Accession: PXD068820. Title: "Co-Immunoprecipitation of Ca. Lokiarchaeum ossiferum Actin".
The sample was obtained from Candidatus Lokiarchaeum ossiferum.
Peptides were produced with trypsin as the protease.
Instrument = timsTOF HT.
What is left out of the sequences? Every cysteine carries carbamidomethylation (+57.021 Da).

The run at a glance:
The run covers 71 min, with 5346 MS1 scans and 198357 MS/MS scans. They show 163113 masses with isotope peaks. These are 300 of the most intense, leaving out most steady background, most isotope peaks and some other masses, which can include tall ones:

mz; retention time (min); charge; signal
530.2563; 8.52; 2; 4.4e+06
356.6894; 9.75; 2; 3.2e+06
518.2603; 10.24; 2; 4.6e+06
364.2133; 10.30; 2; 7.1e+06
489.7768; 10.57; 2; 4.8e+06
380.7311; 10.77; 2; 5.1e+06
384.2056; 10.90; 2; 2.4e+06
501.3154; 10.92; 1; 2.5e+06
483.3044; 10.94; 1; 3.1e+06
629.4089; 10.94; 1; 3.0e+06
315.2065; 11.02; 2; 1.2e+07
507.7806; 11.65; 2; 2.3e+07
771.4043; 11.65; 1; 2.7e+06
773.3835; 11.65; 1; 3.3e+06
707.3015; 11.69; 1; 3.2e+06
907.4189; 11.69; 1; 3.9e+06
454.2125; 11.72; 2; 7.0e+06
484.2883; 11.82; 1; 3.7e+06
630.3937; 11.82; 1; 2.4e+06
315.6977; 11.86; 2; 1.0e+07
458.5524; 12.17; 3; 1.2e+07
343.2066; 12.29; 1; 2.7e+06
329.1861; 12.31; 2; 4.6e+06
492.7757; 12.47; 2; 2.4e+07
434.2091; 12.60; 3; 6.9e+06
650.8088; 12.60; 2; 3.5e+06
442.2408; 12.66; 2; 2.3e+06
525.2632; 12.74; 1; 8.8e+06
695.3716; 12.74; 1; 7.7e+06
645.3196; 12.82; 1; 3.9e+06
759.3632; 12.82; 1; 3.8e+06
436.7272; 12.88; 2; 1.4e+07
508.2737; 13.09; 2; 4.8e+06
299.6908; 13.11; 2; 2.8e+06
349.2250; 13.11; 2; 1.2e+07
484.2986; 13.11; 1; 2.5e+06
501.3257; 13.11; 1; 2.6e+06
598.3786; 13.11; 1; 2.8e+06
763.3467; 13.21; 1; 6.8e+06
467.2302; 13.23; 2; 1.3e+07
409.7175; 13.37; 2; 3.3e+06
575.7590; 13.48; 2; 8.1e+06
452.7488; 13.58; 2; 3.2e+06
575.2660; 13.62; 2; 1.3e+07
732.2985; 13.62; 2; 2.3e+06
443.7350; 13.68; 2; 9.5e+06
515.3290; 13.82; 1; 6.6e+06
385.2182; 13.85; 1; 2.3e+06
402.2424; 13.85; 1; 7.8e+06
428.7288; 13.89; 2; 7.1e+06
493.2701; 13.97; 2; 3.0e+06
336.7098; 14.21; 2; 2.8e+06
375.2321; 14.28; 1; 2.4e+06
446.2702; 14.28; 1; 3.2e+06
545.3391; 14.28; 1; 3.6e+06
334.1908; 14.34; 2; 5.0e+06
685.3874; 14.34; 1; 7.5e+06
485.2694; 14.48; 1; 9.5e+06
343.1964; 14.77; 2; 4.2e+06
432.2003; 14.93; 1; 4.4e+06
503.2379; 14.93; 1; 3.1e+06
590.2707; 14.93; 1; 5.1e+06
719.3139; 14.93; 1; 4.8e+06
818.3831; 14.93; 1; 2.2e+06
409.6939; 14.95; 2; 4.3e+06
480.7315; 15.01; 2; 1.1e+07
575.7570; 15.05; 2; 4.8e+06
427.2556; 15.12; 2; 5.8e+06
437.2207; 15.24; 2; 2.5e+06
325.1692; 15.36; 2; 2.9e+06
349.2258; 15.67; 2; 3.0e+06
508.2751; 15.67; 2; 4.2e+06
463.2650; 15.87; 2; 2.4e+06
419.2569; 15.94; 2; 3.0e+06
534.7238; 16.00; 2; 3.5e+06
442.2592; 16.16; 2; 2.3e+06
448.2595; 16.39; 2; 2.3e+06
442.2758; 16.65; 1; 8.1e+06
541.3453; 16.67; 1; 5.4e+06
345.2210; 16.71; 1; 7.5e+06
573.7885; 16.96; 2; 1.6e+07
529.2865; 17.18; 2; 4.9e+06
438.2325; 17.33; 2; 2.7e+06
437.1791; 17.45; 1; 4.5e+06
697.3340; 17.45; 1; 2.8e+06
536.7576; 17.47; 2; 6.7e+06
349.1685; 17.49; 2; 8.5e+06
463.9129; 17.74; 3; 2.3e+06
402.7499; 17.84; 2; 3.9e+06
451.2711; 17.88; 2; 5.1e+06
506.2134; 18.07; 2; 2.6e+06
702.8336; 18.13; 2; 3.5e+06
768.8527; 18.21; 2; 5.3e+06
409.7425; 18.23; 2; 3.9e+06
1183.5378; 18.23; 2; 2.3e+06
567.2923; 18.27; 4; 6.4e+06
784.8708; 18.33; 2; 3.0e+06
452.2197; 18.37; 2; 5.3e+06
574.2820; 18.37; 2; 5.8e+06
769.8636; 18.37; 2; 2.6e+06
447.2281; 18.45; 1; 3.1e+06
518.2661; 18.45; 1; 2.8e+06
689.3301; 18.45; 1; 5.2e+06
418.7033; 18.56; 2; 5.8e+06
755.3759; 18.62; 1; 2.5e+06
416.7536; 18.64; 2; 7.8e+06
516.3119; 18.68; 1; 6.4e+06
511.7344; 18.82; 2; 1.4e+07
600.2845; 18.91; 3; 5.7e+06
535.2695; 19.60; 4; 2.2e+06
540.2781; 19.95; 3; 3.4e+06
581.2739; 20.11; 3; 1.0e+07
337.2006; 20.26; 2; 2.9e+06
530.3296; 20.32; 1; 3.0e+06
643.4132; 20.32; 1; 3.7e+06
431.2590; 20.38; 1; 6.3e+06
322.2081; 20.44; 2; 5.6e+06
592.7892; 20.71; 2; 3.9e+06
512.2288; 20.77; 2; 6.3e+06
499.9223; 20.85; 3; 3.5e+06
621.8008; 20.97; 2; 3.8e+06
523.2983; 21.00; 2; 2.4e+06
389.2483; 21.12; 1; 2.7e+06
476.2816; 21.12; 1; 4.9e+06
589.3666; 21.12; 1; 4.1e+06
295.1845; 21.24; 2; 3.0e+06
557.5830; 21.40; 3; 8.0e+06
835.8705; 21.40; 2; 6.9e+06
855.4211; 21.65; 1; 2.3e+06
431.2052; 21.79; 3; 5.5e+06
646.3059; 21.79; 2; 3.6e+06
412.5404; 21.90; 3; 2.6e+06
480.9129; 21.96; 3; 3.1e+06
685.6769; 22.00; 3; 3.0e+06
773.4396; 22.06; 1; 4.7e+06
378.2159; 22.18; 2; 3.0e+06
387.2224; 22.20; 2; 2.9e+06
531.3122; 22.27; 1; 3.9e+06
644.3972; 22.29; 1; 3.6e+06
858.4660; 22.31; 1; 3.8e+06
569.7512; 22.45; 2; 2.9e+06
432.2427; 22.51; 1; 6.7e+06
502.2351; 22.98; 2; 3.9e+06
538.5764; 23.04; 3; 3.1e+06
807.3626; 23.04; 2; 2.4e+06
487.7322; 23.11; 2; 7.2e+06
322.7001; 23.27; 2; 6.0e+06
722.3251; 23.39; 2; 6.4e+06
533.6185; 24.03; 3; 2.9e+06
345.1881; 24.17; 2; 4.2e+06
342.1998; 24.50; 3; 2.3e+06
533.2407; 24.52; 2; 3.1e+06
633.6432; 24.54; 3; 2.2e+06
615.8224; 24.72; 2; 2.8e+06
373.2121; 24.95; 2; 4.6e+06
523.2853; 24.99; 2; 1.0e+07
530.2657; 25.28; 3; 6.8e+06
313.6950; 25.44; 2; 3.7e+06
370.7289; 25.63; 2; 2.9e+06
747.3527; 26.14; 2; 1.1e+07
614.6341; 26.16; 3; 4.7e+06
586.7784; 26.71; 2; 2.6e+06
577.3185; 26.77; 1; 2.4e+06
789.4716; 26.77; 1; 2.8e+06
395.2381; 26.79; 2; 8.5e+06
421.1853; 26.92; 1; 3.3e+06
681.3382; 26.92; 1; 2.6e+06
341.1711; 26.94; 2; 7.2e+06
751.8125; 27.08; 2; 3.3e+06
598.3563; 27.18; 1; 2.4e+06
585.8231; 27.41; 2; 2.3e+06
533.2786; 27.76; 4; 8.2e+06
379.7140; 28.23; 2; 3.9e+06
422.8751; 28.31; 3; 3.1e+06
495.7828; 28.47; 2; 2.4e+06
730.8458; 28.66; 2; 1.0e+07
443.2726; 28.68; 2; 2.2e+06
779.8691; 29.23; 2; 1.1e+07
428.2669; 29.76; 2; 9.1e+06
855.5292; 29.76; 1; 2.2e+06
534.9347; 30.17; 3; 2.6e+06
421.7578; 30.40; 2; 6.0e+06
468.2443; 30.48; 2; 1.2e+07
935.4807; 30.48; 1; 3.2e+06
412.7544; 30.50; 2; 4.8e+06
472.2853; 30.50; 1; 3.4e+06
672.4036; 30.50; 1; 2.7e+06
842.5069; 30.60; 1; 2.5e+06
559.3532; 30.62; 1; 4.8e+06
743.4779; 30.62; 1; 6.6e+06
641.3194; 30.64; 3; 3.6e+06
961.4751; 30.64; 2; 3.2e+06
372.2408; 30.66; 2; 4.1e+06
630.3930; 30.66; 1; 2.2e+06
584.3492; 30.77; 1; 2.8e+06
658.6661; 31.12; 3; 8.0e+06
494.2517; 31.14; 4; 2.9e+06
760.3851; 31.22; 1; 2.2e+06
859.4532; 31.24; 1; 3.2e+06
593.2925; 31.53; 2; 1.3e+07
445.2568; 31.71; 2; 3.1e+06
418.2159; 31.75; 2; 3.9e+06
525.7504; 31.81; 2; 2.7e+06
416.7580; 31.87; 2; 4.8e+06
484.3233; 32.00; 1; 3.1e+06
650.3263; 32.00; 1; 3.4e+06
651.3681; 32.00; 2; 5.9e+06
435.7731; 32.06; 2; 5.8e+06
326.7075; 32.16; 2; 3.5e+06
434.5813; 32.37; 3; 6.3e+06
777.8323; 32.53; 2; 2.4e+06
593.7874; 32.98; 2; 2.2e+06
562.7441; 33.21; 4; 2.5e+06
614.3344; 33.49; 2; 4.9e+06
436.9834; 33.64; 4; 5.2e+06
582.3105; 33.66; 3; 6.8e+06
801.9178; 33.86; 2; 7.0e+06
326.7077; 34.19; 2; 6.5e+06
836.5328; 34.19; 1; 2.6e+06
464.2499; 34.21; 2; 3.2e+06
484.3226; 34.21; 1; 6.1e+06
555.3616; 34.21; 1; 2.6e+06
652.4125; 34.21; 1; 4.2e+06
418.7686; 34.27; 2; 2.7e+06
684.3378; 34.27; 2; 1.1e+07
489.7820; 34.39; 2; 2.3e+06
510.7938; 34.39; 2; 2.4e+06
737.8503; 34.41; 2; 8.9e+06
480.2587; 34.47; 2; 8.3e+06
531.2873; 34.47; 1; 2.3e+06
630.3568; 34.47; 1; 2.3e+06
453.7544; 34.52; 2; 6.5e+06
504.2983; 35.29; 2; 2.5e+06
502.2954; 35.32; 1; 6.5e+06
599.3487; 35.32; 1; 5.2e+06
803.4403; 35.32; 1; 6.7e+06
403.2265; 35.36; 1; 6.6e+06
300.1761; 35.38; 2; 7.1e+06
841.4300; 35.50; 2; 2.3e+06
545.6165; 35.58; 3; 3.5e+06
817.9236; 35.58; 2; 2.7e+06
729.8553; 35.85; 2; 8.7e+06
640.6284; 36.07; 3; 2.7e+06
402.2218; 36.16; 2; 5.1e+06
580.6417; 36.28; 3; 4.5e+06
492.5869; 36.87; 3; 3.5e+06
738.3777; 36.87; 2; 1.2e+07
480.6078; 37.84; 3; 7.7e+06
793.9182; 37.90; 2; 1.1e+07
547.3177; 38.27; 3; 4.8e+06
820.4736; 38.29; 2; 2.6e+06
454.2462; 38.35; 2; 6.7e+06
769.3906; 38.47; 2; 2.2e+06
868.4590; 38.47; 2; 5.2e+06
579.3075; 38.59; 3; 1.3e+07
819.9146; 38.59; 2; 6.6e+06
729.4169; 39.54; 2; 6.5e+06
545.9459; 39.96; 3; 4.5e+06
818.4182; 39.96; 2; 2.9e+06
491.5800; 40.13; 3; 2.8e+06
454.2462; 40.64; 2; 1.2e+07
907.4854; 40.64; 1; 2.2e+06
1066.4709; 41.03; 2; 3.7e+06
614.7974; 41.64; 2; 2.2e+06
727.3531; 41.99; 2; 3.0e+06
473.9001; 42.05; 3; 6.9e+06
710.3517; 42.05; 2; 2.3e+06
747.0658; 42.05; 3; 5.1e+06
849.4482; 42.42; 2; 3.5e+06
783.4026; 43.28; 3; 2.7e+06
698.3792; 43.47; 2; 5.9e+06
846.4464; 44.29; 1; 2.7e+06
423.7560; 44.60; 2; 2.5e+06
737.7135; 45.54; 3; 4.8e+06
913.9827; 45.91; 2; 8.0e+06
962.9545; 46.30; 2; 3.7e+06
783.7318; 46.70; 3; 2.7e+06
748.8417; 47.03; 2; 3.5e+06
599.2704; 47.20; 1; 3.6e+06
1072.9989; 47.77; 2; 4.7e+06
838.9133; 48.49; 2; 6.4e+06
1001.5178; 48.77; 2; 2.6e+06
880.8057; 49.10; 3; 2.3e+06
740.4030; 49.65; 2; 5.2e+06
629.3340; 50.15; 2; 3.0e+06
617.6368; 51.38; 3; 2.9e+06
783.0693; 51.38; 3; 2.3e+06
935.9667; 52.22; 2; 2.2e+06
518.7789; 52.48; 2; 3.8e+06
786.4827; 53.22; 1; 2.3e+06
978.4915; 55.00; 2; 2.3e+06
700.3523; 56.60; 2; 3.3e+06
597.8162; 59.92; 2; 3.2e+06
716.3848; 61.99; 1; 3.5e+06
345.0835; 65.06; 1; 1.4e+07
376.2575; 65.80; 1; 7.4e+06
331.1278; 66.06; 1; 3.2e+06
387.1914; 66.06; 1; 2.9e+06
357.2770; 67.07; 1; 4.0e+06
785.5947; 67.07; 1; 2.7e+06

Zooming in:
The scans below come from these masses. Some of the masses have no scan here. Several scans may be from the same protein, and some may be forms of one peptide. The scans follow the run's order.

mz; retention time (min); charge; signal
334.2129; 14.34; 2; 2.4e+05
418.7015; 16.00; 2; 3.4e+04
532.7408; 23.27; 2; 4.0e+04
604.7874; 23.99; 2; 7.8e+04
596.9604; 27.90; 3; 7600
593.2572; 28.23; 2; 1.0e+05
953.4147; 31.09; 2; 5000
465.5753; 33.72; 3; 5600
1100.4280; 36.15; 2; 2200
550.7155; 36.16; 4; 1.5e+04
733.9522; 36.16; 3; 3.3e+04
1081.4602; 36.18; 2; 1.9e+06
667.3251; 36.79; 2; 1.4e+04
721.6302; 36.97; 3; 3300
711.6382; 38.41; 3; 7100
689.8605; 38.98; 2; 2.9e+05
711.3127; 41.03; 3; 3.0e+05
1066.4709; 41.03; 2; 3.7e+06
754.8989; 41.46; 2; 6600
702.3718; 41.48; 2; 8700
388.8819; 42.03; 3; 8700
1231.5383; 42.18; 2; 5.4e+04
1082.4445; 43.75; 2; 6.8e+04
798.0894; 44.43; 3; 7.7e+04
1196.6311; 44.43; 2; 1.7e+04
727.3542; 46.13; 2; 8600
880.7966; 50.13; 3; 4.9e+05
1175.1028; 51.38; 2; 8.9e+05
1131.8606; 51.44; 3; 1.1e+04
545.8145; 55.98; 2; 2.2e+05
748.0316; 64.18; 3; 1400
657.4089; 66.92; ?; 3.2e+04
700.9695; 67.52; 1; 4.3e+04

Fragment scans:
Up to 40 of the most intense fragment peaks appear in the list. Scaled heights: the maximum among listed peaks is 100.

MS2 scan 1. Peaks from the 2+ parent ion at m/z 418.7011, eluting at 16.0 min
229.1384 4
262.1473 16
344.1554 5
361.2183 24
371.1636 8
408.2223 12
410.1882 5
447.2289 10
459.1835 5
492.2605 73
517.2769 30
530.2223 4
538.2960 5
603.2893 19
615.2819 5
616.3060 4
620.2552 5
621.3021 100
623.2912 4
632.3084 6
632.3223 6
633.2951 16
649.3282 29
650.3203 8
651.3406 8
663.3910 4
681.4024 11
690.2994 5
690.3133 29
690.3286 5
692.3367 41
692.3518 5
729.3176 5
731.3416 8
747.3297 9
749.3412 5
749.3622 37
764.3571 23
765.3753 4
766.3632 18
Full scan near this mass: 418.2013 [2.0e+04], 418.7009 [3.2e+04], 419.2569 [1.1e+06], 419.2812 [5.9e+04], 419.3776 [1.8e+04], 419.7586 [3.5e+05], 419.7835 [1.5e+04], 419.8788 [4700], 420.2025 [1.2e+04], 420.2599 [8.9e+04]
Fragment ions: 262.1473 (y2 +SR), 361.2183 (y3 +V), 492.2605 (y4 +M), 621.3021 (y5 +E), 692.3367 (y6 +A), 749.3622 (y7 +G), 603.2893 (y5-H2O), 731.3416 (y7-H2O), 410.1882 (p-NH3^2)
Leading candidate: SGAEMVSR - almost certain, 99%
Protein: Archaeal histone A (NEF87_003109, A0ABY6HTI7)

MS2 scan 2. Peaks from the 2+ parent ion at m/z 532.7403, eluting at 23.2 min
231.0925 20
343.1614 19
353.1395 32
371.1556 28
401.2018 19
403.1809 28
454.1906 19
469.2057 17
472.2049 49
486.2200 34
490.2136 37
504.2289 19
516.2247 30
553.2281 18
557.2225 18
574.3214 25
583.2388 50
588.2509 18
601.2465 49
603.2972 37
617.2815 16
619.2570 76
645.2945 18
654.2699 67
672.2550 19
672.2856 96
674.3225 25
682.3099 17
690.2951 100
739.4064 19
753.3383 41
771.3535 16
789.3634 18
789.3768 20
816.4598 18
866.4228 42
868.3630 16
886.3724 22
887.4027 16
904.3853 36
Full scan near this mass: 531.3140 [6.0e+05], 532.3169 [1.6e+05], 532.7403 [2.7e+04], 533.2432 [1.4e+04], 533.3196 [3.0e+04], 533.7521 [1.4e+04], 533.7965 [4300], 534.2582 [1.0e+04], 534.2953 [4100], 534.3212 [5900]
Fragment ions: 490.2136 (b5), 619.2570 (b6 +E), 690.2951 (b7 +A), 789.3634 (b8 +V), 904.3853 (b9 +D), 371.1556 (b4-H2O), 472.2049 (b5-H2O), 601.2465 (b6-H2O), 672.2856 (b7-H2O), 771.3535 (b8-H2O), 886.3724 (b9-H2O), 401.2018 (TEAV internal), 403.1809 (TTEA internal)
Leading candidate: GETTTEAVDAA - almost certain, 99%
Protein: Immunoglobulin G-binding protein G (spg, P06654, Streptococcus sp.), a common contaminant

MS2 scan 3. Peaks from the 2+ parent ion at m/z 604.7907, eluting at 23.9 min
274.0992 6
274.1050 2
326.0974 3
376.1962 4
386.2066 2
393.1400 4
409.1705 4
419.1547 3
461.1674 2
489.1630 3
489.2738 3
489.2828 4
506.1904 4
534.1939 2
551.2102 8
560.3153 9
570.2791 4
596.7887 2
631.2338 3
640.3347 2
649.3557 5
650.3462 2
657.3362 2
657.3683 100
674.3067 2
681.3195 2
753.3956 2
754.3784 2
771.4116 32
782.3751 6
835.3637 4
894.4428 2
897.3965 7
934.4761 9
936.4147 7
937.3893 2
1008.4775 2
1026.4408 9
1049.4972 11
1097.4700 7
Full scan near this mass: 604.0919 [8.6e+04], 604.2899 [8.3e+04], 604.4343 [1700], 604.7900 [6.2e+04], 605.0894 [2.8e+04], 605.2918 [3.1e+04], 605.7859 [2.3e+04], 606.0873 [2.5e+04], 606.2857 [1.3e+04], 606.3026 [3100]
Fragment ions: 649.3557 (y6), 894.4428 (y8 +NM), 1008.4775 (y9 +N)
Leading candidate: SLNNMTTVNSK - highly likely, 90%
Protein: ATP-dependent endonuclease (NEF87_004852, A0ABY6I0B8)

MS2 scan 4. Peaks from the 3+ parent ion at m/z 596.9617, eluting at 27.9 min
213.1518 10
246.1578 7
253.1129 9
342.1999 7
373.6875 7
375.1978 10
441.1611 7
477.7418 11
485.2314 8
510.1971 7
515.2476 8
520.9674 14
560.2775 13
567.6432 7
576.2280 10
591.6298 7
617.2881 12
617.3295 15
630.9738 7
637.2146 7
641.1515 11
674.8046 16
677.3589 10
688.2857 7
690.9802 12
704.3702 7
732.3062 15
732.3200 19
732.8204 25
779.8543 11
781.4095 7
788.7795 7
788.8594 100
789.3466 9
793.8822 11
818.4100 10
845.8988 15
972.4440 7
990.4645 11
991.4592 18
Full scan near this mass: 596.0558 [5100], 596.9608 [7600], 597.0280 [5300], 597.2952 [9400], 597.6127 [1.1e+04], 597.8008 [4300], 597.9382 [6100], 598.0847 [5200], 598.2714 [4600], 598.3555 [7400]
Fragment ions: 246.1578 (y2 +AR), 375.1978 (y3 +E), 617.3295 (y5 +EI), 704.3702 (y6 +S), 818.4100 (y7 +N), 990.4645 (y9 +GD), 617.2881 (y11^2 +DK), 674.8046 (y12^2 +D), 732.3200 (y13^2 +D), 788.8594 (y14^2 +I), 972.4440 (y9-H2O), 779.8543 (y14-H2O^2), 781.4095 (b7-H2O), 732.8204 (y13^2 iso1)
Leading candidate: VIIDDDKGDNSEIEAR - almost certain, 99%
Protein: ATP-dependent endonuclease (NEF87_004852, A0ABY6I0B8)

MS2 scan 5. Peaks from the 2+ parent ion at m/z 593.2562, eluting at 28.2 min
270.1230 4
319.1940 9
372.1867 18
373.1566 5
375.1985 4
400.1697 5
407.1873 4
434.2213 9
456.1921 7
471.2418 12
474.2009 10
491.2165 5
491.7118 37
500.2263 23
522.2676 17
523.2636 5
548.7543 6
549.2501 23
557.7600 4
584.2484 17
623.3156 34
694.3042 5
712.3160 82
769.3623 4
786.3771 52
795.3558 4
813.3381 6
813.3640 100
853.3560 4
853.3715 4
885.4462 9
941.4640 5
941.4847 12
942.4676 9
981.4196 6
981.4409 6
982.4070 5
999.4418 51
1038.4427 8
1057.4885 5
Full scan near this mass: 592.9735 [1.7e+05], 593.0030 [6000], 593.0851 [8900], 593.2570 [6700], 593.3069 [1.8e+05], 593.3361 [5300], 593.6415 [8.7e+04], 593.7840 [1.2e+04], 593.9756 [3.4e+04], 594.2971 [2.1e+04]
Fragment ions: 319.1940 (y3 +ATK), 434.2213 (y4 +D), 549.2501 (y5 +D), 712.3160 (y6 +Y), 813.3640 (y7 +T), 407.1873 (y7^2), 999.4418 (y8 +W), 500.2263 (y8^2), 373.1566 (b3 +GEW), 474.2009 (b4 +T), 694.3042 (y6-H2O), 795.3558 (y7-H2O), 981.4409 (y8-H2O), 982.4070 (y8-NH3), 491.2165 (y8-H2O^2), 491.7118 (y8-NH3^2), 456.1921 (b4-H2O), 584.2484 (p-H2O^2)
Leading candidate: GEWTYDDATK - almost certain, 99%
Protein: Immunoglobulin G-binding protein G (spg, P06654, Streptococcus sp.), a common contaminant

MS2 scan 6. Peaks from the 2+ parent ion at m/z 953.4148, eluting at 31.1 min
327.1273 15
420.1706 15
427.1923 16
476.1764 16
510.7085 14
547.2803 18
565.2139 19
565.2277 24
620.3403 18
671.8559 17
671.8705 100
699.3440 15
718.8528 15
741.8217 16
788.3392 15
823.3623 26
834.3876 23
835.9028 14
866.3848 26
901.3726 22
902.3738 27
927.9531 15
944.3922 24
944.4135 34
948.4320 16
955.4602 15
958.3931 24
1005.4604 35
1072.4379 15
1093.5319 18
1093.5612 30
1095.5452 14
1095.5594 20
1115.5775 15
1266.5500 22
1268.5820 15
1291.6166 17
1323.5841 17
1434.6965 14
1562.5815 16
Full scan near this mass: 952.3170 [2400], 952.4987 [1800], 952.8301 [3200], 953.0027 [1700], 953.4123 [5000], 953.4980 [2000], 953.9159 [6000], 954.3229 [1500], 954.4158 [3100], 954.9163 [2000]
Fragment ions: 834.3876 (y8), 948.4320 (y10 +GG), 1005.4604 (y11 +G), 1266.5500 (y14 +GGF), 1323.5841 (y15 +G), 866.3848 (y19^2), 420.1706 (b5), 901.3726 (b10), 958.3931 (b11 +G), 1072.4379 (b13 +GG), 565.2277 (b6-H2O), 944.4135 (p-H2O^2)
Leading candidate: SSSASYGGGFGGGSCQLGGGR - highly likely, 90%

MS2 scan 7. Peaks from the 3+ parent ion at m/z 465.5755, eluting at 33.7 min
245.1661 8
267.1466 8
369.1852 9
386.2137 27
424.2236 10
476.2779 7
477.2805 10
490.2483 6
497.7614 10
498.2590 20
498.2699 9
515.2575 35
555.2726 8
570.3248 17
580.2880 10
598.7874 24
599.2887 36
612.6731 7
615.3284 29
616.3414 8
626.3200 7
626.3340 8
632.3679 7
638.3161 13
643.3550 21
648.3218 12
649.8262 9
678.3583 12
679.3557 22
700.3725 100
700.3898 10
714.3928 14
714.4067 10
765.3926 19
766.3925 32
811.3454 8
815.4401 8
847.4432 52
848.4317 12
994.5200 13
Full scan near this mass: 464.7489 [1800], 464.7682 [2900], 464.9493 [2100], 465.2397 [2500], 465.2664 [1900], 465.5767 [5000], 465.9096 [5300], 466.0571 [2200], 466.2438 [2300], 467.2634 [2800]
Fragment ions: no ion series assigned
Leading candidate: no reliable match

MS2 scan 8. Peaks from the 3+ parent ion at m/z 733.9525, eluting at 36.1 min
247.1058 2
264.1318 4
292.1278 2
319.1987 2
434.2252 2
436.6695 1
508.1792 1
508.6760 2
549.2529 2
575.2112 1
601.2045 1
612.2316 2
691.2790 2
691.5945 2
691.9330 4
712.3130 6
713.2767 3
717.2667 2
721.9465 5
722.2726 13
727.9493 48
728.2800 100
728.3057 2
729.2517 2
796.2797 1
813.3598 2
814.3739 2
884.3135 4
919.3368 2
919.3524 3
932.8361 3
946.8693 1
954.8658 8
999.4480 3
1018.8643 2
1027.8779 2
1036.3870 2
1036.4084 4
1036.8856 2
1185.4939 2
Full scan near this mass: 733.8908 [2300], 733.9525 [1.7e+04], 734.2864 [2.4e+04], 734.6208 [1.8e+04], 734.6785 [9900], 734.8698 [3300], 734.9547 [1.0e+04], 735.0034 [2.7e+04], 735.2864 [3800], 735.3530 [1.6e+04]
Relative to scan 5, the neutral mass is about 1014.34 Da heavier. Recurring here: scan 5's y3, y4, y5, y6, y7 and y8.
Fragment ions: 319.1987 (y3 +ATK), 434.2252 (y4 +D), 549.2529 (y5 +D), 712.3130 (y6 +Y), 813.3598 (y7 +T), 999.4480 (y8 +W), 1185.4939 (y10 +GE), 919.3524 (y16^2), 954.8658 (y17^2 +A), 1036.3870 (y18^2 +Y), 292.1278 (b2 +QY), 1027.8779 (y18-NH3^2), 264.1318 (a2), 727.9493 (p-H2O^3), 728.2800 (p-NH3^3), 1036.8856 (y18^2 iso1)
Leading candidate: QYANDNGVDGEWTYDDATK and a calcium ion in place of two protons (+37.947 Da), position not fixed by the fragments - highly likely, 90%
Protein: Immunoglobulin G-binding protein G (spg, P06654, Streptococcus sp.), a common contaminant

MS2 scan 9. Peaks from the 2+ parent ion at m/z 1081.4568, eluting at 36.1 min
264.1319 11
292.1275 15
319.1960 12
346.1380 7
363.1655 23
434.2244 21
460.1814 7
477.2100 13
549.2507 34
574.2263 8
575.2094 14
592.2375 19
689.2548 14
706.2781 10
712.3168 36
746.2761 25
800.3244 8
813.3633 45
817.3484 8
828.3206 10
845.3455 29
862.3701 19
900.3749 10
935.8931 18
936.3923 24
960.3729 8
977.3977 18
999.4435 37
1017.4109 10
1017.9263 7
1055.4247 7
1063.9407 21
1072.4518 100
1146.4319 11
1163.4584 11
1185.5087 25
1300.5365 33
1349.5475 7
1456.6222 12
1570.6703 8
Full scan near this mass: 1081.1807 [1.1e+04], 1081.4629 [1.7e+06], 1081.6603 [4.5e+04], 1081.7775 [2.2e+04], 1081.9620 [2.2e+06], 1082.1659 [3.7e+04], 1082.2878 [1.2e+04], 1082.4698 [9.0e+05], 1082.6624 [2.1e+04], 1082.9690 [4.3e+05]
Relative to scan 8, this peptide measures about 37.94 Da lighter. The peaks in common include that scan's b2, y3, y4, y5, y6, y7, y8 and y10. Shifted by that mass, divided by the ion's charge: scan 8's y16^2 to 900.3749, y17^2 to 935.8931.
Fragment ions: 319.1960 (y3 +ATK), 434.2244 (y4 +D), 549.2507 (y5 +D), 712.3168 (y6 +Y), 813.3633 (y7 +T), 999.4435 (y8 +W), 1185.5087 (y10 +GE), 1300.5365 (y11 +D), 1456.6222 (y13 +GV), 1570.6703 (y14 +N), 900.3749 (y16^2 +ND), 935.8931 (y17^2 +A), 292.1275 (b2 +QY), 363.1655 (b3 +A), 477.2100 (b4 +N), 592.2375 (b5 +D), 706.2781 (b6 +N), 862.3701 (b8 +GV), 977.3977 (b9 +D), 1163.4584 (b11 +GE), 1349.5475 (b12 +W), 346.1380 (b3-NH3), 460.1814 (b4-NH3), 574.2263 (b5-H2O), 575.2094 (b5-NH3), 689.2548 (b6-NH3), 746.2761 (b7-NH3), 845.3455 (b8-NH3), 960.3729 (b9-NH3), 1146.4319 (b11-NH3), 264.1319 (a2), 1072.4518 (p-H2O^2), 936.3923 (y17^2 iso1)
Leading candidate: QYANDNGVDGEWTYDDATK - almost certain, 99%
Protein: Immunoglobulin G-binding protein G (spg, P06654, Streptococcus sp.), a common contaminant

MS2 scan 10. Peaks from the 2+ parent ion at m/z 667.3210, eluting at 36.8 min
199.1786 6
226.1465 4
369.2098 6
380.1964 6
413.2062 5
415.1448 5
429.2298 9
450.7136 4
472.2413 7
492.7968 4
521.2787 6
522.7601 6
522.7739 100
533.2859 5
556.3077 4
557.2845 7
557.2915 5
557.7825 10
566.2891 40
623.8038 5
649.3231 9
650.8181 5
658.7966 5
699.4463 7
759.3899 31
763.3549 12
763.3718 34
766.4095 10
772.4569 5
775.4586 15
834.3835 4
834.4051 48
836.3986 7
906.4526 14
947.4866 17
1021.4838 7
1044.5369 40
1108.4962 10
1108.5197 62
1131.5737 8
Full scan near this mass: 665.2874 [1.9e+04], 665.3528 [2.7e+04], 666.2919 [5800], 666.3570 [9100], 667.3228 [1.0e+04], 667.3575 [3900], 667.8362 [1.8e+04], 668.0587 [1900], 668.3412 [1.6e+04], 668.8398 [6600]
Fragment ions: 649.3231 (y5), 763.3718 (y6 +N), 834.4051 (y7 +A), 947.4866 (y8 +L), 1044.5369 (y9 +P), 522.7739 (y9^2), 1131.5737 (y10 +S), 566.2891 (y10^2), 623.8038 (y11^2 +D), 557.2845 (y10-H2O^2), 557.7825 (y10-NH3^2), 413.2062 (DSPL internal)
Leading candidate: SDSPLANEEMLK - almost certain, 99%
Protein: PhzF family phenazine biosynthesis protein (NEF87_003859, A0ABY6HVN8)

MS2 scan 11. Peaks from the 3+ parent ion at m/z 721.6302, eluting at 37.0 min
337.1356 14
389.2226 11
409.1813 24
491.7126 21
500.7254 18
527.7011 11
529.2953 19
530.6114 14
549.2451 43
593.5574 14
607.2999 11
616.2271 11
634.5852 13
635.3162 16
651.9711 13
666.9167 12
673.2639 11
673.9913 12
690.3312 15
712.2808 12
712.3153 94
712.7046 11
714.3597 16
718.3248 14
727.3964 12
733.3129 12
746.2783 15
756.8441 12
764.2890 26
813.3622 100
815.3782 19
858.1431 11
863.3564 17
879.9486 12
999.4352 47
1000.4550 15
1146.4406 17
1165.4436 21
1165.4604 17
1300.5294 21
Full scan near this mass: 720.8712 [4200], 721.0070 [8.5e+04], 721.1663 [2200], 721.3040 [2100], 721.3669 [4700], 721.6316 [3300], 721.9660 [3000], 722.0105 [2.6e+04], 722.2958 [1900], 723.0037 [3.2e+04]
Compared with scan 9, this peptide measures about 0.97 Da heavier. The peaks in common include scan 9's y5, y6, y7, y8 and y11. Moved by the same mass: that scan's b8 to 863.3564.
Fragment ions: 549.2451 (y5), 712.3153 (y6 +Y), 813.3622 (y7 +T), 999.4352 (y8 +W), 1300.5294 (y11 +DGE), 764.2890 (b7), 863.3564 (b8 +V), 491.7126 (y8-NH3^2), 746.2783 (b7-H2O), 1146.4406 (b11-H2O)
Leading candidate: QYANDN[Deamidated]GVDGEWTYDDATK - about even, 50% or Q[Deamidated]YANDNGVDGEWTYDDATK - less likely, 25% or QYAN[Deamidated]DNGVDGEWTYDDATK - less likely, 10%
The fragments leave the site open.
Protein: Immunoglobulin G-binding protein G (spg, P06654, Streptococcus sp.), a common contaminant

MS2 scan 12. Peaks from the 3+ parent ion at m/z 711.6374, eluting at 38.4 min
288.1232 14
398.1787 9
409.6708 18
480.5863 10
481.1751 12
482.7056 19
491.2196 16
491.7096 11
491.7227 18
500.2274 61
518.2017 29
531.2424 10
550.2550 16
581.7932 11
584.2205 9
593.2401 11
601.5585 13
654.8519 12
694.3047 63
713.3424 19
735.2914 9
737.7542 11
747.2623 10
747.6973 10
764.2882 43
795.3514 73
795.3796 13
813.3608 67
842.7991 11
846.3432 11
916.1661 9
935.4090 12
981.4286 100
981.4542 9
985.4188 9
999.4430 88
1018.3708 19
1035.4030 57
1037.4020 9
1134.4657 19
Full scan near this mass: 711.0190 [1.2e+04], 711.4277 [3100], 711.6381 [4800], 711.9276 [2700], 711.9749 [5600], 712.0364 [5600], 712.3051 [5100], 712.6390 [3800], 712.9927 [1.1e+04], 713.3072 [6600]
Fragment ions: 813.3608 (y7), 999.4430 (y8 +W), 500.2274 (y8^2), 764.2882 (b7), 1035.4030 (b10 +VDG), 1134.4657 (b11 +V), 531.2424 (y5-H2O), 694.3047 (y6-H2O), 795.3514 (y7-H2O), 398.1787 (y7-H2O^2), 981.4286 (y8-H2O), 491.2196 (y8-H2O^2), 491.7096 (y8-NH3^2), 747.2623 (b7-NH3), 846.3432 (b8-NH3), 1018.3708 (b10-NH3), 491.7227 (y8-H2O^2 iso1)
Leading candidate: QYANDN[Deamidated]GVDGVWTYDDATK - about even, 45% or QYAN[Deamidated]DNGVDGVWTYDDATK - less likely, 10% or something unlisted - about even, 45%
The fragments leave the site open.
Protein: Immunoglobulin G-binding protein G (spg, P06654, Streptococcus sp.), a common contaminant, if the peptide is right

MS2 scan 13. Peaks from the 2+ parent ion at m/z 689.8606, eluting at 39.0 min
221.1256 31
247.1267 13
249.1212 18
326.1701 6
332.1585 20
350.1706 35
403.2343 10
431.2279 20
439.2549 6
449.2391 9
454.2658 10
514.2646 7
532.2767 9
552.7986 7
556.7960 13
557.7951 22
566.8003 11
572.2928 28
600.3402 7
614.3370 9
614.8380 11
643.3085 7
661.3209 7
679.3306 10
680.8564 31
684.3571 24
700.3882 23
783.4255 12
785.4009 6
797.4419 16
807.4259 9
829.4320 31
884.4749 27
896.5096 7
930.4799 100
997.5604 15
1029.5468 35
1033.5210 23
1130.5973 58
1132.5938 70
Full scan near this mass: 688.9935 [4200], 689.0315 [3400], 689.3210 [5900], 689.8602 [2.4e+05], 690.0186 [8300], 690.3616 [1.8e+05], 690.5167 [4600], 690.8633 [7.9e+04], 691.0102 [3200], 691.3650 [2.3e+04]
Fragment ions: 247.1267 (y2 +ID), 572.2928 (y5 +PEV), 700.3882 (y6 +K), 829.4320 (y7 +E), 930.4799 (y8 +T), 1029.5468 (y9 +V), 1130.5973 (y10 +T), 249.1212 (b2 +TF), 350.1706 (b3 +T), 449.2391 (b4 +V), 679.3306 (b6 +TE), 807.4259 (b7 +K), 1033.5210 (b9 +PE), 1132.5938 (b10 +V), 566.8003 (b10^2), 556.7960 (y10-H2O^2), 332.1585 (b3-H2O), 431.2279 (b4-H2O), 532.2767 (b5-H2O), 661.3209 (b6-H2O), 557.7951 (b10-H2O^2), 614.3370 (b11-H2O^2), 221.1256 (a2), 680.8564 (p-H2O^2), 326.1701 (PEV internal), 439.2549 (PEVI internal), 454.2658 (KPEV internal), 614.8380 (b11-H2O^2 iso1)
Leading candidate: TFTVTEKPEVID - almost certain, 99%
Protein: Immunoglobulin G-binding protein G (spg, P06654, Streptococcus sp.), a common contaminant

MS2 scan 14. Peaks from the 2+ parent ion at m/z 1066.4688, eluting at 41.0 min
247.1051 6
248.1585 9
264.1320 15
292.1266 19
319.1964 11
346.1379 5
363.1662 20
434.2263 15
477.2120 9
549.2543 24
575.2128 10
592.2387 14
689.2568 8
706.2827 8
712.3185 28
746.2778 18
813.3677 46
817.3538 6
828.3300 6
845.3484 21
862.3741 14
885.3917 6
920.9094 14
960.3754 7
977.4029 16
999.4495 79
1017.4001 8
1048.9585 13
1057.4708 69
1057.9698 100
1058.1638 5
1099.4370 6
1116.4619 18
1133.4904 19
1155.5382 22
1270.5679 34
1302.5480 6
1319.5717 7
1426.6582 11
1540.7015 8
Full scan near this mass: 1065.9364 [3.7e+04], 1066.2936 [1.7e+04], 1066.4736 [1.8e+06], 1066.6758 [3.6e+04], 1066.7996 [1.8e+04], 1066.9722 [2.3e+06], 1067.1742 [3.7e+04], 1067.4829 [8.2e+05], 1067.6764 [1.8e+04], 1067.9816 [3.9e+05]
Fragment ions: 248.1585 (y2 +TK), 319.1964 (y3 +A), 434.2263 (y4 +D), 549.2543 (y5 +D), 712.3185 (y6 +Y), 813.3677 (y7 +T), 999.4495 (y8 +W), 1155.5382 (y10 +GV), 1270.5679 (y11 +D), 1426.6582 (y13 +GV), 1540.7015 (y14 +N), 885.3917 (y16^2 +ND), 920.9094 (y17^2 +A), 363.1662 (b3 +QYA), 477.2120 (b4 +N), 592.2387 (b5 +D), 706.2827 (b6 +N), 862.3741 (b8 +GV), 977.4029 (b9 +D), 1133.4904 (b11 +GV), 1319.5717 (b12 +W), 346.1379 (b3-NH3), 575.2128 (b5-NH3), 689.2568 (b6-NH3), 746.2778 (b7-NH3), 845.3484 (b8-NH3), 960.3754 (b9-NH3), 1017.4001 (b10-NH3), 1116.4619 (b11-NH3), 1302.5480 (b12-NH3), 1057.4708 (p-H2O^2), 1057.9698 (p-H2O^2 iso1)
Leading candidate: QYANDNGVDGVWTYDDATK - almost certain, 99%
Protein: Immunoglobulin G-binding protein G (spg, P06654, Streptococcus sp.), a common contaminant

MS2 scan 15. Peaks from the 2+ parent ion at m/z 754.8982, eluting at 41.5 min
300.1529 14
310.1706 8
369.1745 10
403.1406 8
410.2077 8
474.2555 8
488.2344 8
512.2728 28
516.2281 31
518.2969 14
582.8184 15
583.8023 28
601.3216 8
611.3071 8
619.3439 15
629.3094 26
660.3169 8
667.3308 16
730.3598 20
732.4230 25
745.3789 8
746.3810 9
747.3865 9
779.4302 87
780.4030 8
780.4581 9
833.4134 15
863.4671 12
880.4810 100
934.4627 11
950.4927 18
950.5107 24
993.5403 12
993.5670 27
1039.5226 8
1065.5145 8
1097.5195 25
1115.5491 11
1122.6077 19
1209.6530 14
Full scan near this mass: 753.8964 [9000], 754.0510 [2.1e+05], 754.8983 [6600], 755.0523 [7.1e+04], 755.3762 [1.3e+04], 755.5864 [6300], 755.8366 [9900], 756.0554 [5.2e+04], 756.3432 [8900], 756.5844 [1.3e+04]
Fragment ions: 310.1706 (y2 +YK), 512.2728 (y4 +TT), 779.4302 (y7 +PAV), 880.4810 (y8 +T), 993.5670 (y9 +L), 1122.6077 (y10 +E), 1209.6530 (y11 +S), 300.1529 (b3 +IDA), 516.2281 (b5 +SE), 629.3094 (b6 +L), 730.3598 (b7 +T), 863.4671 (y8-NH3), 369.1745 (b4-H2O), 611.3071 (b6-H2O), 488.2344 (a5), 601.3216 (a6), 746.3810 (p-NH3^2)
Leading candidate: IDASELTPAVTTYK - almost certain, 99%
Protein: Immunoglobulin G-binding protein G (spg, P06654, Streptococcus sp.), a common contaminant

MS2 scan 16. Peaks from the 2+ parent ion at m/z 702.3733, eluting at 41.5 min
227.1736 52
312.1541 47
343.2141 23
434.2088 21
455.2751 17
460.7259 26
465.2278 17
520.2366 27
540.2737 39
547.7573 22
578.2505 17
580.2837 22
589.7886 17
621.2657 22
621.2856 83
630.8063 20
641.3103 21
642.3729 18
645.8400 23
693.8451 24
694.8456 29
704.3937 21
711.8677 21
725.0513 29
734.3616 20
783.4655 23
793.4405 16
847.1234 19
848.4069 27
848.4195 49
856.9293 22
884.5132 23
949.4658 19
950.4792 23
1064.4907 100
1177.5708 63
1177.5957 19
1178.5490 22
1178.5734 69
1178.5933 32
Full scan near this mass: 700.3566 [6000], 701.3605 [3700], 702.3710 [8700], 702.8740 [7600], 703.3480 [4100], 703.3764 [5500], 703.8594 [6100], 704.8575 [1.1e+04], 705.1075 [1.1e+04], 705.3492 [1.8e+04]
Fragment ions: 520.2366 (y4), 621.2856 (y5 +T), 734.3616 (y6 +L), 848.4069 (y7 +N), 949.4658 (y8 +T), 1064.4907 (y9 +D), 1177.5708 (y10 +L), 645.8400 (y11^2 +L), 227.1736 (b2 +IL), 783.4655 (b7), 884.5132 (b8 +T), 580.2837 (y10-H2O^2), 1178.5734 (y10 iso1)
Leading candidate: ILLDTNLTSEER - almost certain, 99%
Protein: Helicase ATP-binding domain-containing protein (NEF87_001046, A0ABY6HQD2)

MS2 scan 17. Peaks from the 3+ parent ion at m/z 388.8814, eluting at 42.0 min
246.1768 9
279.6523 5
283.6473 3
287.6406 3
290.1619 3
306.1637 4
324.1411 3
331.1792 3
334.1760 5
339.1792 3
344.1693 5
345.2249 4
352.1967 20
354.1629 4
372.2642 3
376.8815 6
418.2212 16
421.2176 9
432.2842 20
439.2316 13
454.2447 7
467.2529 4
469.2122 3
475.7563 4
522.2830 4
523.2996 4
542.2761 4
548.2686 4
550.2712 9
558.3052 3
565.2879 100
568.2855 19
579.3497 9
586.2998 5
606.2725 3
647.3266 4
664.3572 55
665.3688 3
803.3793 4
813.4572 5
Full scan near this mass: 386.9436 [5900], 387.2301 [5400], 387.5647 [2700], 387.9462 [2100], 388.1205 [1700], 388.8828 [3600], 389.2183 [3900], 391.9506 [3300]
Fragment ions: 246.1768 (y2 +VK), 432.2842 (y4 +SV), 579.3497 (y5 +F), 813.4572 (y7 +SF), 475.7563 (y8^2 +H), 352.1967 (b3 +TIH), 439.2316 (b4 +S), 586.2998 (b5 +F), 467.2529 (y8-NH3^2), 523.2996 (y9-H2O^2), 421.2176 (b4-H2O), 568.2855 (b5-H2O), 558.3052 (a5), 334.1760 (FSV internal), 469.2122 (SFFS internal)
Leading candidate: TIHSFFSVVK - almost certain, 99%
Protein: Helicase ATP-binding domain-containing protein (NEF87_001046, A0ABY6HQD2)

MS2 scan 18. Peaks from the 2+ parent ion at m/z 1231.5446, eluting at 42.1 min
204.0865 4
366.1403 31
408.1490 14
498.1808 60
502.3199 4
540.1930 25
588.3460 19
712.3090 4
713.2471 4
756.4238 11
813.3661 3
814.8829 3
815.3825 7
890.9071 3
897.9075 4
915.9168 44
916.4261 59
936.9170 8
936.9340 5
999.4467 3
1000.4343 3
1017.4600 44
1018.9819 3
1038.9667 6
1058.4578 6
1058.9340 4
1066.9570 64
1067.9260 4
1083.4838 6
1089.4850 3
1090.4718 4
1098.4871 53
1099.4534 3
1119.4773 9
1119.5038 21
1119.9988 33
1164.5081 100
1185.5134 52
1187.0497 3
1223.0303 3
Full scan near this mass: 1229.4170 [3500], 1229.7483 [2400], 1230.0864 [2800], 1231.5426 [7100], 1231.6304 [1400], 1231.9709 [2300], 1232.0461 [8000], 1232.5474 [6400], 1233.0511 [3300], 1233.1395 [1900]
Fragment ions: no ion series assigned
Leading candidate: unidentified

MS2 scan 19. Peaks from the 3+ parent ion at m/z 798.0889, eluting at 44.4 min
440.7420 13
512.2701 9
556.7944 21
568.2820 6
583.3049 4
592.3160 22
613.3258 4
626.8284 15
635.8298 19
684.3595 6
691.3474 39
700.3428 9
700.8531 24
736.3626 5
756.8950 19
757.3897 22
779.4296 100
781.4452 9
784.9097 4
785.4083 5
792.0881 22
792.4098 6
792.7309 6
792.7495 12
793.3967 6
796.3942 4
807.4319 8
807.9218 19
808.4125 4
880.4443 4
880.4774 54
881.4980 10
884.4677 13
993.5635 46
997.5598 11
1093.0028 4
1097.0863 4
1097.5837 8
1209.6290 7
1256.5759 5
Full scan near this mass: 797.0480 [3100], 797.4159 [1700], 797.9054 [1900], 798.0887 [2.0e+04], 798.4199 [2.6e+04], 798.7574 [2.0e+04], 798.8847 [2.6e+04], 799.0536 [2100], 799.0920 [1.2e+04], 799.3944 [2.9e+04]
Relative to scan 15, this peptide measures about 883.46 Da heavier. Shared peaks include that scan's y4, y7, y8, y9 and y11.
Fragment ions: 512.2701 (y4), 779.4296 (y7 +PAV), 880.4774 (y8 +T), 440.7420 (y8^2), 993.5635 (y9 +L), 1209.6290 (y11 +SE), 785.4083 (b7), 884.4677 (b8 +V), 997.5598 (b9 +I), 556.7944 (b10^2 +D), 592.3160 (b11^2 +A), 635.8298 (b12^2 +S), 700.3428 (b13^2 +E), 756.8950 (b14^2 +L), 583.3049 (b11-H2O^2), 626.8284 (b12-H2O^2), 691.3474 (b13-H2O^2), 792.0881 (p-H2O^3), 792.4098 (p-NH3^3), 757.3897 (b14^2 iso1), 792.7495 (p-NH3^3 iso1)
Leading candidate: TVTEKPEVIDASELTPAVTTYK - highly likely, 90%
Protein: Immunoglobulin G-binding protein G (spg, P06654, Streptococcus sp.), a common contaminant

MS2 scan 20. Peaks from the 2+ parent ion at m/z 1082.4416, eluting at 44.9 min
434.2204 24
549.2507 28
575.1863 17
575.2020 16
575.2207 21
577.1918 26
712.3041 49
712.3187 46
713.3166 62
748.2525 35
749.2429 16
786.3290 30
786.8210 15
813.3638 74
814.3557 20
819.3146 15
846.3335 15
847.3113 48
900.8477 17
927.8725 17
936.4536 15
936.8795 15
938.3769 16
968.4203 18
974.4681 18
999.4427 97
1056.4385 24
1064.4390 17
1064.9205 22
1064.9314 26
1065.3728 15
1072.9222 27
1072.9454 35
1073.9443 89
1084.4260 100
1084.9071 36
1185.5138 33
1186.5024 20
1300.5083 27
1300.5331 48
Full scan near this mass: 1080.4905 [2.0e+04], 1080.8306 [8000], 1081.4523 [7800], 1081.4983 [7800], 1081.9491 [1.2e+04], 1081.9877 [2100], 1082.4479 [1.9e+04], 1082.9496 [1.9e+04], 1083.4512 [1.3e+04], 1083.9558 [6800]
Relative to scan 9, this peptide measures about 1.97 Da heavier. The peaks in common include that scan's y4, y5, y6, y7, y8, y10 and y11. Shifted by that mass, divided by the ion's charge: scan 9's y17^2 to 936.8795.
Fragment ions: 434.2204 (y4), 549.2507 (y5 +D), 712.3187 (y6 +Y), 813.3638 (y7 +T), 999.4427 (y8 +W), 1185.5138 (y10 +GE), 1300.5331 (y11 +D), 786.3290 (y14^2 +N[Deamidated]GV), 936.8795 (y17^2 +AN[Deamidated]D), 927.8725 (y17-H2O^2), 575.2020 (b5-H2O), 748.2525 (b7-NH3), 846.3335 (b8-H2O), 847.3113 (b8-NH3)
Leading candidate: QYAN[Deamidated]DN[Deamidated]GVDGEWTYDDATK - more likely than not, 75% or Q[Deamidated]YANDN[Deamidated]GVDGEWTYDDATK - less likely, 10% or QYANDN[Deamidated]GVDGEWTYDDATK selected as M+1 - less likely, 10%
Protein: Immunoglobulin G-binding protein G (spg, P06654, Streptococcus sp.), a common contaminant

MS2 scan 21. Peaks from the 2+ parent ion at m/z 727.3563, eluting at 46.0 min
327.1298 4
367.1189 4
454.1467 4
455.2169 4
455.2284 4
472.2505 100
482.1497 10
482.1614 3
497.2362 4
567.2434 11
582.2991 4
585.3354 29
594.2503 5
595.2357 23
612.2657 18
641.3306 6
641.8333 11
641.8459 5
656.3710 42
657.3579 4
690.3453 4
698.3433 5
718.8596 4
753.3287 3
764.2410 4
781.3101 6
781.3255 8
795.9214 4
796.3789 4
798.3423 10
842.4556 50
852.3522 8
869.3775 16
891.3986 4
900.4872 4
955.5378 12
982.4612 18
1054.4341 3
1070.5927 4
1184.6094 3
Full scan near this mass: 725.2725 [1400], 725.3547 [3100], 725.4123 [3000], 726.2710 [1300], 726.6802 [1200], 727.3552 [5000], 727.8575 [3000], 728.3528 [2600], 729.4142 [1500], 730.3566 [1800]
Fragment ions: 472.2505 (y4), 585.3354 (y5 +L), 656.3710 (y6 +A), 842.4556 (y7 +W), 955.5378 (y8 +L), 1184.6094 (y10 +DN), 641.3306 (y11^2 +P), 612.2657 (b6), 798.3423 (b7 +W), 869.3775 (b8 +A), 982.4612 (b9 +L), 455.2284 (y4-NH3), 367.1189 (b4-H2O), 482.1497 (b5-NH3), 594.2503 (b6-H2O), 595.2357 (b6-NH3), 781.3101 (b7-NH3), 852.3522 (b8-NH3), 327.1298 (PDN internal)
Leading candidate: DGPDNLWALPNNK - almost certain, 99%
Protein: Helicase ATP-binding domain-containing protein (NEF87_001046, A0ABY6HQD2)

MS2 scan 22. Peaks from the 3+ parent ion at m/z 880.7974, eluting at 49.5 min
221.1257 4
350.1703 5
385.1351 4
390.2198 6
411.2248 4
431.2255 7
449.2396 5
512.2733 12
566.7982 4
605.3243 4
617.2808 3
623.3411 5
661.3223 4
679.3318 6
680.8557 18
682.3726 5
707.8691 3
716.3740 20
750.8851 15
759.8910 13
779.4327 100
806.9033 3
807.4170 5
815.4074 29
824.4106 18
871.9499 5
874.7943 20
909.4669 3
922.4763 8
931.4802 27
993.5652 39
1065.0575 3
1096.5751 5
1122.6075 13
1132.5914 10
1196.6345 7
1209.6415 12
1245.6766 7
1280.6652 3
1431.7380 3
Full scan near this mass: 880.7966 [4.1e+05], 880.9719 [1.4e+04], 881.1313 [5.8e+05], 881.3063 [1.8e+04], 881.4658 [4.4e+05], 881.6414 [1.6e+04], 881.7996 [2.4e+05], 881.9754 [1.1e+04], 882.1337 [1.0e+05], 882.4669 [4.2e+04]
Compared with scan 19, the neutral mass is about 248.13 Da heavier. Recurring here: scan 19's y4, y7, y9 and y11. Shifted by that mass, divided by the ion's charge: scan 19's b8 to 1132.5914 (b10 here), b9 to 1245.6766 (b11 here), b10^2 to 680.8557 (b12^2 here), b11^2 to 716.3740 (b13^2 here), b12^2 to 759.8910 (b14^2 here).
Fragment ions: 411.2248 (y3 +TYK), 512.2733 (y4 +T), 682.3726 (y6 +AV), 779.4327 (y7 +P), 390.2198 (y7^2), 993.5652 (y9 +LT), 1122.6075 (y10 +E), 1209.6415 (y11 +S), 605.3243 (y11^2), 1096.5751 (y20^2), 1196.6345 (y22^2 +TV), 350.1703 (b3 +TFT), 449.2396 (b4 +V), 679.3318 (b6 +TE), 1132.5914 (b10), 566.7982 (b10^2), 1245.6766 (b11 +I), 623.3411 (b11^2), 680.8557 (b12^2 +D), 1431.7380 (b13 +A), 716.3740 (b13^2), 759.8910 (b14^2 +S), 824.4106 (b15^2 +E), 931.4802 (b17^2 +LT), 1065.0575 (b20^2 +PAV), 431.2255 (b4-H2O), 661.3223 (b6-H2O), 750.8851 (b14-H2O^2), 815.4074 (b15-H2O^2), 871.9499 (b16-H2O^2), 922.4763 (b17-H2O^2), 874.7943 (p-H2O^3)
Leading candidate: TFTVTEKPEVIDASELTPAVTTYK - almost certain, 99%
Protein: Immunoglobulin G-binding protein G (spg, P06654, Streptococcus sp.), a common contaminant

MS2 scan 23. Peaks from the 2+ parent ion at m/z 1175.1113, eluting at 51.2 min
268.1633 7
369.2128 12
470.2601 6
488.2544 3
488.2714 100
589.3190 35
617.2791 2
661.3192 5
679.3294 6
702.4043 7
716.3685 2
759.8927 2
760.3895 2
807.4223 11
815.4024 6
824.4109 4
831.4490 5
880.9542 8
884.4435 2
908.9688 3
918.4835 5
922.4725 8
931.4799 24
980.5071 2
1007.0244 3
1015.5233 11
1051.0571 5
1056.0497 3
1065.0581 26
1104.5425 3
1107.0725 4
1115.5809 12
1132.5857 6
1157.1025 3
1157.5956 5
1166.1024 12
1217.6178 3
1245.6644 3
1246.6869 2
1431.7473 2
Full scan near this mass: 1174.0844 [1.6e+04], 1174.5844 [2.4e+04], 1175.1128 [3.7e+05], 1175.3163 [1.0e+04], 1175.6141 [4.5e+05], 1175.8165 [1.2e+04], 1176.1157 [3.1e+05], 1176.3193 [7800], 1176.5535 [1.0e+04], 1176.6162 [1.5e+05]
Against scan 22, this peptide measures about 291.16 Da lighter. The peaks in common include scan 22's b10, b11, b13, b13^2, b14^2, b15^2, b17^2 and b20^2. Moved by the same mass, divided by the ion's charge: scan 22's y7 to 488.2714 (y5 here), y9 to 702.4043 (y7 here), y10 to 831.4490 (y8 here), y11 to 918.4835 (y9 here), y22^2 to 1051.0571 (y20^2 here).
Fragment ions: 488.2714 (y5), 589.3190 (y6 +T), 702.4043 (y7 +L), 831.4490 (y8 +E), 918.4835 (y9 +S), 1104.5425 (y11 +DA), 1217.6178 (y12 +I), 1051.0571 (y20^2), 679.3294 (b6), 807.4223 (b7 +K), 1132.5857 (b10 +PEV), 1245.6644 (b11 +I), 1431.7473 (b13 +DA), 716.3685 (b13^2), 759.8927 (b14^2 +S), 824.4109 (b15^2 +E), 880.9542 (b16^2 +L), 931.4799 (b17^2 +T), 1015.5233 (b19^2 +PA), 1065.0581 (b20^2 +V), 1115.5809 (b21^2 +T), 470.2601 (y5-H2O), 661.3192 (b6-H2O), 815.4024 (b15-H2O^2), 922.4725 (b17-H2O^2), 1007.0244 (b19-NH3^2), 1056.0497 (b20-H2O^2), 1107.0725 (b21-NH3^2), 1166.1024 (p-H2O^2), 369.2128 (TPAV internal), 760.3895 (b14^2 iso1)
Leading candidate: TFTVTEKPEVIDASELTPAVTT - almost certain, 99%
Protein: Immunoglobulin G-binding protein G (spg, P06654, Streptococcus sp.), a common contaminant

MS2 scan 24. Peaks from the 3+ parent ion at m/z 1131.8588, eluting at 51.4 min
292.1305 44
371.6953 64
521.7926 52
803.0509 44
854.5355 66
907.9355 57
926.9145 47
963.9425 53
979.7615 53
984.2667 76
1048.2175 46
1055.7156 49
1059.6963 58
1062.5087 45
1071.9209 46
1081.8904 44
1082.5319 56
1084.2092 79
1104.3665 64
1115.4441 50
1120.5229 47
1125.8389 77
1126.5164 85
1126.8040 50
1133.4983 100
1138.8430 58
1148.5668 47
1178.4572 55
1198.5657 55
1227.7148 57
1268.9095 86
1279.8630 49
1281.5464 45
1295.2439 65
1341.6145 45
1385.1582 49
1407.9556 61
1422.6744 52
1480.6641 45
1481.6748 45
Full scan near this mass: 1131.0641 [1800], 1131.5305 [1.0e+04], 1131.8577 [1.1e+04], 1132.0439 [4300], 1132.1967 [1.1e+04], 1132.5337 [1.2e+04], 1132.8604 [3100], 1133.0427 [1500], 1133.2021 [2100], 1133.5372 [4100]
Fragment ions: no ion series assigned
Leading candidate: unknown

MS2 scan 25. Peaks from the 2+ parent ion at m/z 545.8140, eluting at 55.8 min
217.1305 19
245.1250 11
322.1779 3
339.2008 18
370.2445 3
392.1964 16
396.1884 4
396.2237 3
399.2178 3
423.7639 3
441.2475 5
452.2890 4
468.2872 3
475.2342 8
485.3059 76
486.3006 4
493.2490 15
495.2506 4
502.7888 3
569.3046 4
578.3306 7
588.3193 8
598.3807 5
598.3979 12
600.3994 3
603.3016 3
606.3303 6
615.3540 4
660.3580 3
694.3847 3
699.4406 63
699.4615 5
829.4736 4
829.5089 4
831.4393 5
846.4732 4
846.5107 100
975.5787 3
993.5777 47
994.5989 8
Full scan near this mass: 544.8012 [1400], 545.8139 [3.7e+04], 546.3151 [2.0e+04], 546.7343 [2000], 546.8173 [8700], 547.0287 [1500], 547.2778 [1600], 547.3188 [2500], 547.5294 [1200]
Fragment ions: no ion series assigned
Leading candidate: unidentified

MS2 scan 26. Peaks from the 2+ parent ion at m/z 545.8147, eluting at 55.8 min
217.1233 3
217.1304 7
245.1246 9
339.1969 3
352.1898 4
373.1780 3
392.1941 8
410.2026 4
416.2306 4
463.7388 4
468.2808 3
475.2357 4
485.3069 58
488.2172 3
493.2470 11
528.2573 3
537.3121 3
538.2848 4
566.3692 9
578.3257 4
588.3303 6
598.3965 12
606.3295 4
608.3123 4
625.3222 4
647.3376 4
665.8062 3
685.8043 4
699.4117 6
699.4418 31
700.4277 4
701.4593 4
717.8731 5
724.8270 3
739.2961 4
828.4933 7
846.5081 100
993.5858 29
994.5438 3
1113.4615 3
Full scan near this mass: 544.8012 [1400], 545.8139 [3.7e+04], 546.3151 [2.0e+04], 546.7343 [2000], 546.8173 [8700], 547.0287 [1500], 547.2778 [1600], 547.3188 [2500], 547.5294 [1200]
Fragment ions: no ion series assigned
Leading candidate: unidentified

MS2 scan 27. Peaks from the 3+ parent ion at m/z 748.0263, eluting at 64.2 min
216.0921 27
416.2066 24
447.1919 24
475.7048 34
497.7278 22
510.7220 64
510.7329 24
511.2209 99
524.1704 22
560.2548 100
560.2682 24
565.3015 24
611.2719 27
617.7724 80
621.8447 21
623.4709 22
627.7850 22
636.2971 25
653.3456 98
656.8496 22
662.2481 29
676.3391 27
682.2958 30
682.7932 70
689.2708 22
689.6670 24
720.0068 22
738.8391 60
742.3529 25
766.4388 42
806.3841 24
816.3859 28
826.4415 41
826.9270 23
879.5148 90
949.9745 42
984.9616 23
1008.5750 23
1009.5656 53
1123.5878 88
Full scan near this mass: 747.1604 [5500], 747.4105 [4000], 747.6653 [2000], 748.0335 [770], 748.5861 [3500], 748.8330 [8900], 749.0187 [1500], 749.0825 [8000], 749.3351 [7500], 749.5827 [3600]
Fragment ions: 653.3456 (y5), 766.4388 (y6 +I), 879.5148 (y7 +L), 1008.5750 (y8 +E), 1123.5878 (y9 +D), 826.4415 (y14^2), 676.3391 (y17^3 +EM[Oxidation]V), 510.7220 (b10^2), 560.2548 (b11^2 +V), 617.7724 (b12^2 +D), 682.2958 (b13^2 +E), 738.8391 (b14^2 +L), 742.3529 (p-NH3^3), 447.1919 (AEM[Oxidation]V internal)
Leading candidate: SGAEM[Oxidation]VSRDAVDELITYLEK - highly likely, 90%
Protein: Archaeal histone A (NEF87_003109, A0ABY6HTI7)

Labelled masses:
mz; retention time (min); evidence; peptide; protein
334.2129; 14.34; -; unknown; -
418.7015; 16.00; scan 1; SGAEMVSR; Archaeal histone A (A0ABY6HTI7)
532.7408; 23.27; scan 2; GETTTEAVDAA; spg of Streptococcus sp., a contaminant
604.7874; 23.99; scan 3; SLNNMTTVNSK; ATP-dependent endonuclease (A0ABY6I0B8)
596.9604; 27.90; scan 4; VIIDDDKGDNSEIEAR; ATP-dependent endonuclease (A0ABY6I0B8)
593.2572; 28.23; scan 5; GEWTYDDATK; spg of Streptococcus sp., a contaminant
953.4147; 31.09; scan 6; SSSASYGGGFGGGSCQLGGGR; -
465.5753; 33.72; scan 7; unknown; -
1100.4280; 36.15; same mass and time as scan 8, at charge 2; QYANDNGVDGEWTYDDATK and a calcium ion in place of two protons (+37.947 Da), position not fixed by the fragments; spg of Streptococcus sp., a contaminant
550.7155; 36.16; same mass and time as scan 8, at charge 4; QYANDNGVDGEWTYDDATK with a calcium ion in place of two protons (+37.947 Da) (unlocalised); spg of Streptococcus sp., a contaminant
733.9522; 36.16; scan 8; QYANDNGVDGEWTYDDATK and a calcium ion in place of two protons (+37.947 Da), position not fixed by the fragments; spg of Streptococcus sp., a contaminant
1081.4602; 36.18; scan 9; QYANDNGVDGEWTYDDATK; spg of Streptococcus sp., a contaminant
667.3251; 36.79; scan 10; SDSPLANEEMLK; PhzF family phenazine biosynthesis protein (A0ABY6HVN8)
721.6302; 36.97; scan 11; QYANDN[Deamidated]GVDGEWTYDDATK (site uncertain); spg of Streptococcus sp., a contaminant
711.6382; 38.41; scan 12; QYANDN[Deamidated]GVDGVWTYDDATK (only a guess); spg of Streptococcus sp., a contaminant, if the peptide is right
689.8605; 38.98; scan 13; TFTVTEKPEVID; spg of Streptococcus sp., a contaminant
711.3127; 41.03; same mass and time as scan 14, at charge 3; QYANDNGVDGVWTYDDATK; spg of Streptococcus sp., a contaminant
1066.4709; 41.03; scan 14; QYANDNGVDGVWTYDDATK; spg of Streptococcus sp., a contaminant
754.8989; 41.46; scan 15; IDASELTPAVTTYK; spg of Streptococcus sp., a contaminant
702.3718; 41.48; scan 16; ILLDTNLTSEER; Helicase ATP-binding domain-containing protein (A0ABY6HQD2)
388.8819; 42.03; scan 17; TIHSFFSVVK; Helicase ATP-binding domain-containing protein (A0ABY6HQD2)
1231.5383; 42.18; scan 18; unknown; -
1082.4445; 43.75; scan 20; QYAN[Deamidated]DN[Deamidated]GVDGEWTYDDATK (modification uncertain); spg of Streptococcus sp., a contaminant
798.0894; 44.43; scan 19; TVTEKPEVIDASELTPAVTTYK; spg of Streptococcus sp., a contaminant
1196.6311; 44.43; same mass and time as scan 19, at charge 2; TVTEKPEVIDASELTPAVTTYK; spg of Streptococcus sp., a contaminant
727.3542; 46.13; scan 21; DGPDNLWALPNNK; Helicase ATP-binding domain-containing protein (A0ABY6HQD2)
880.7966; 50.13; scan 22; TFTVTEKPEVIDASELTPAVTTYK; spg of Streptococcus sp., a contaminant
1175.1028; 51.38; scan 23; TFTVTEKPEVIDASELTPAVTT; spg of Streptococcus sp., a contaminant
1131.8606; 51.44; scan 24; unknown; -
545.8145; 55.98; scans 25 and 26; unknown; -
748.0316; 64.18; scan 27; SGAEM[Oxidation]VSRDAVDELITYLEK; Archaeal histone A (A0ABY6HTI7)
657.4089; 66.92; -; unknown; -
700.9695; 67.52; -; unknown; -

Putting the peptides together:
- Scans 1 and 27: 2 peptides of Archaeal histone A (NEF87_003109, A0ABY6HTI7). These scans cover residues 16-35 of its 69 residues.
- Scans 2, 5, 8, 9, 11, 13, 14, 15, 19, 20, 22 and 23: 9 peptides of Immunoglobulin G-binding protein G (spg, P06654, Streptococcus sp.), a common contaminant. These scans cover residues 240-250, 258-300 and 328-346 of its 448 residues. Scan 12 may belong here too.
- Scans 3 and 4: 2 peptides of ATP-dependent endonuclease (NEF87_004852, A0ABY6I0B8). These scans cover residues 348-358 and 444-459 of its 591 residues.
- Scans 16, 17 and 21: 3 peptides of Helicase ATP-binding domain-containing protein (NEF87_001046, A0ABY6HQD2). These scans cover residues 594-605, 718-730 and 840-849 of its 849 residues.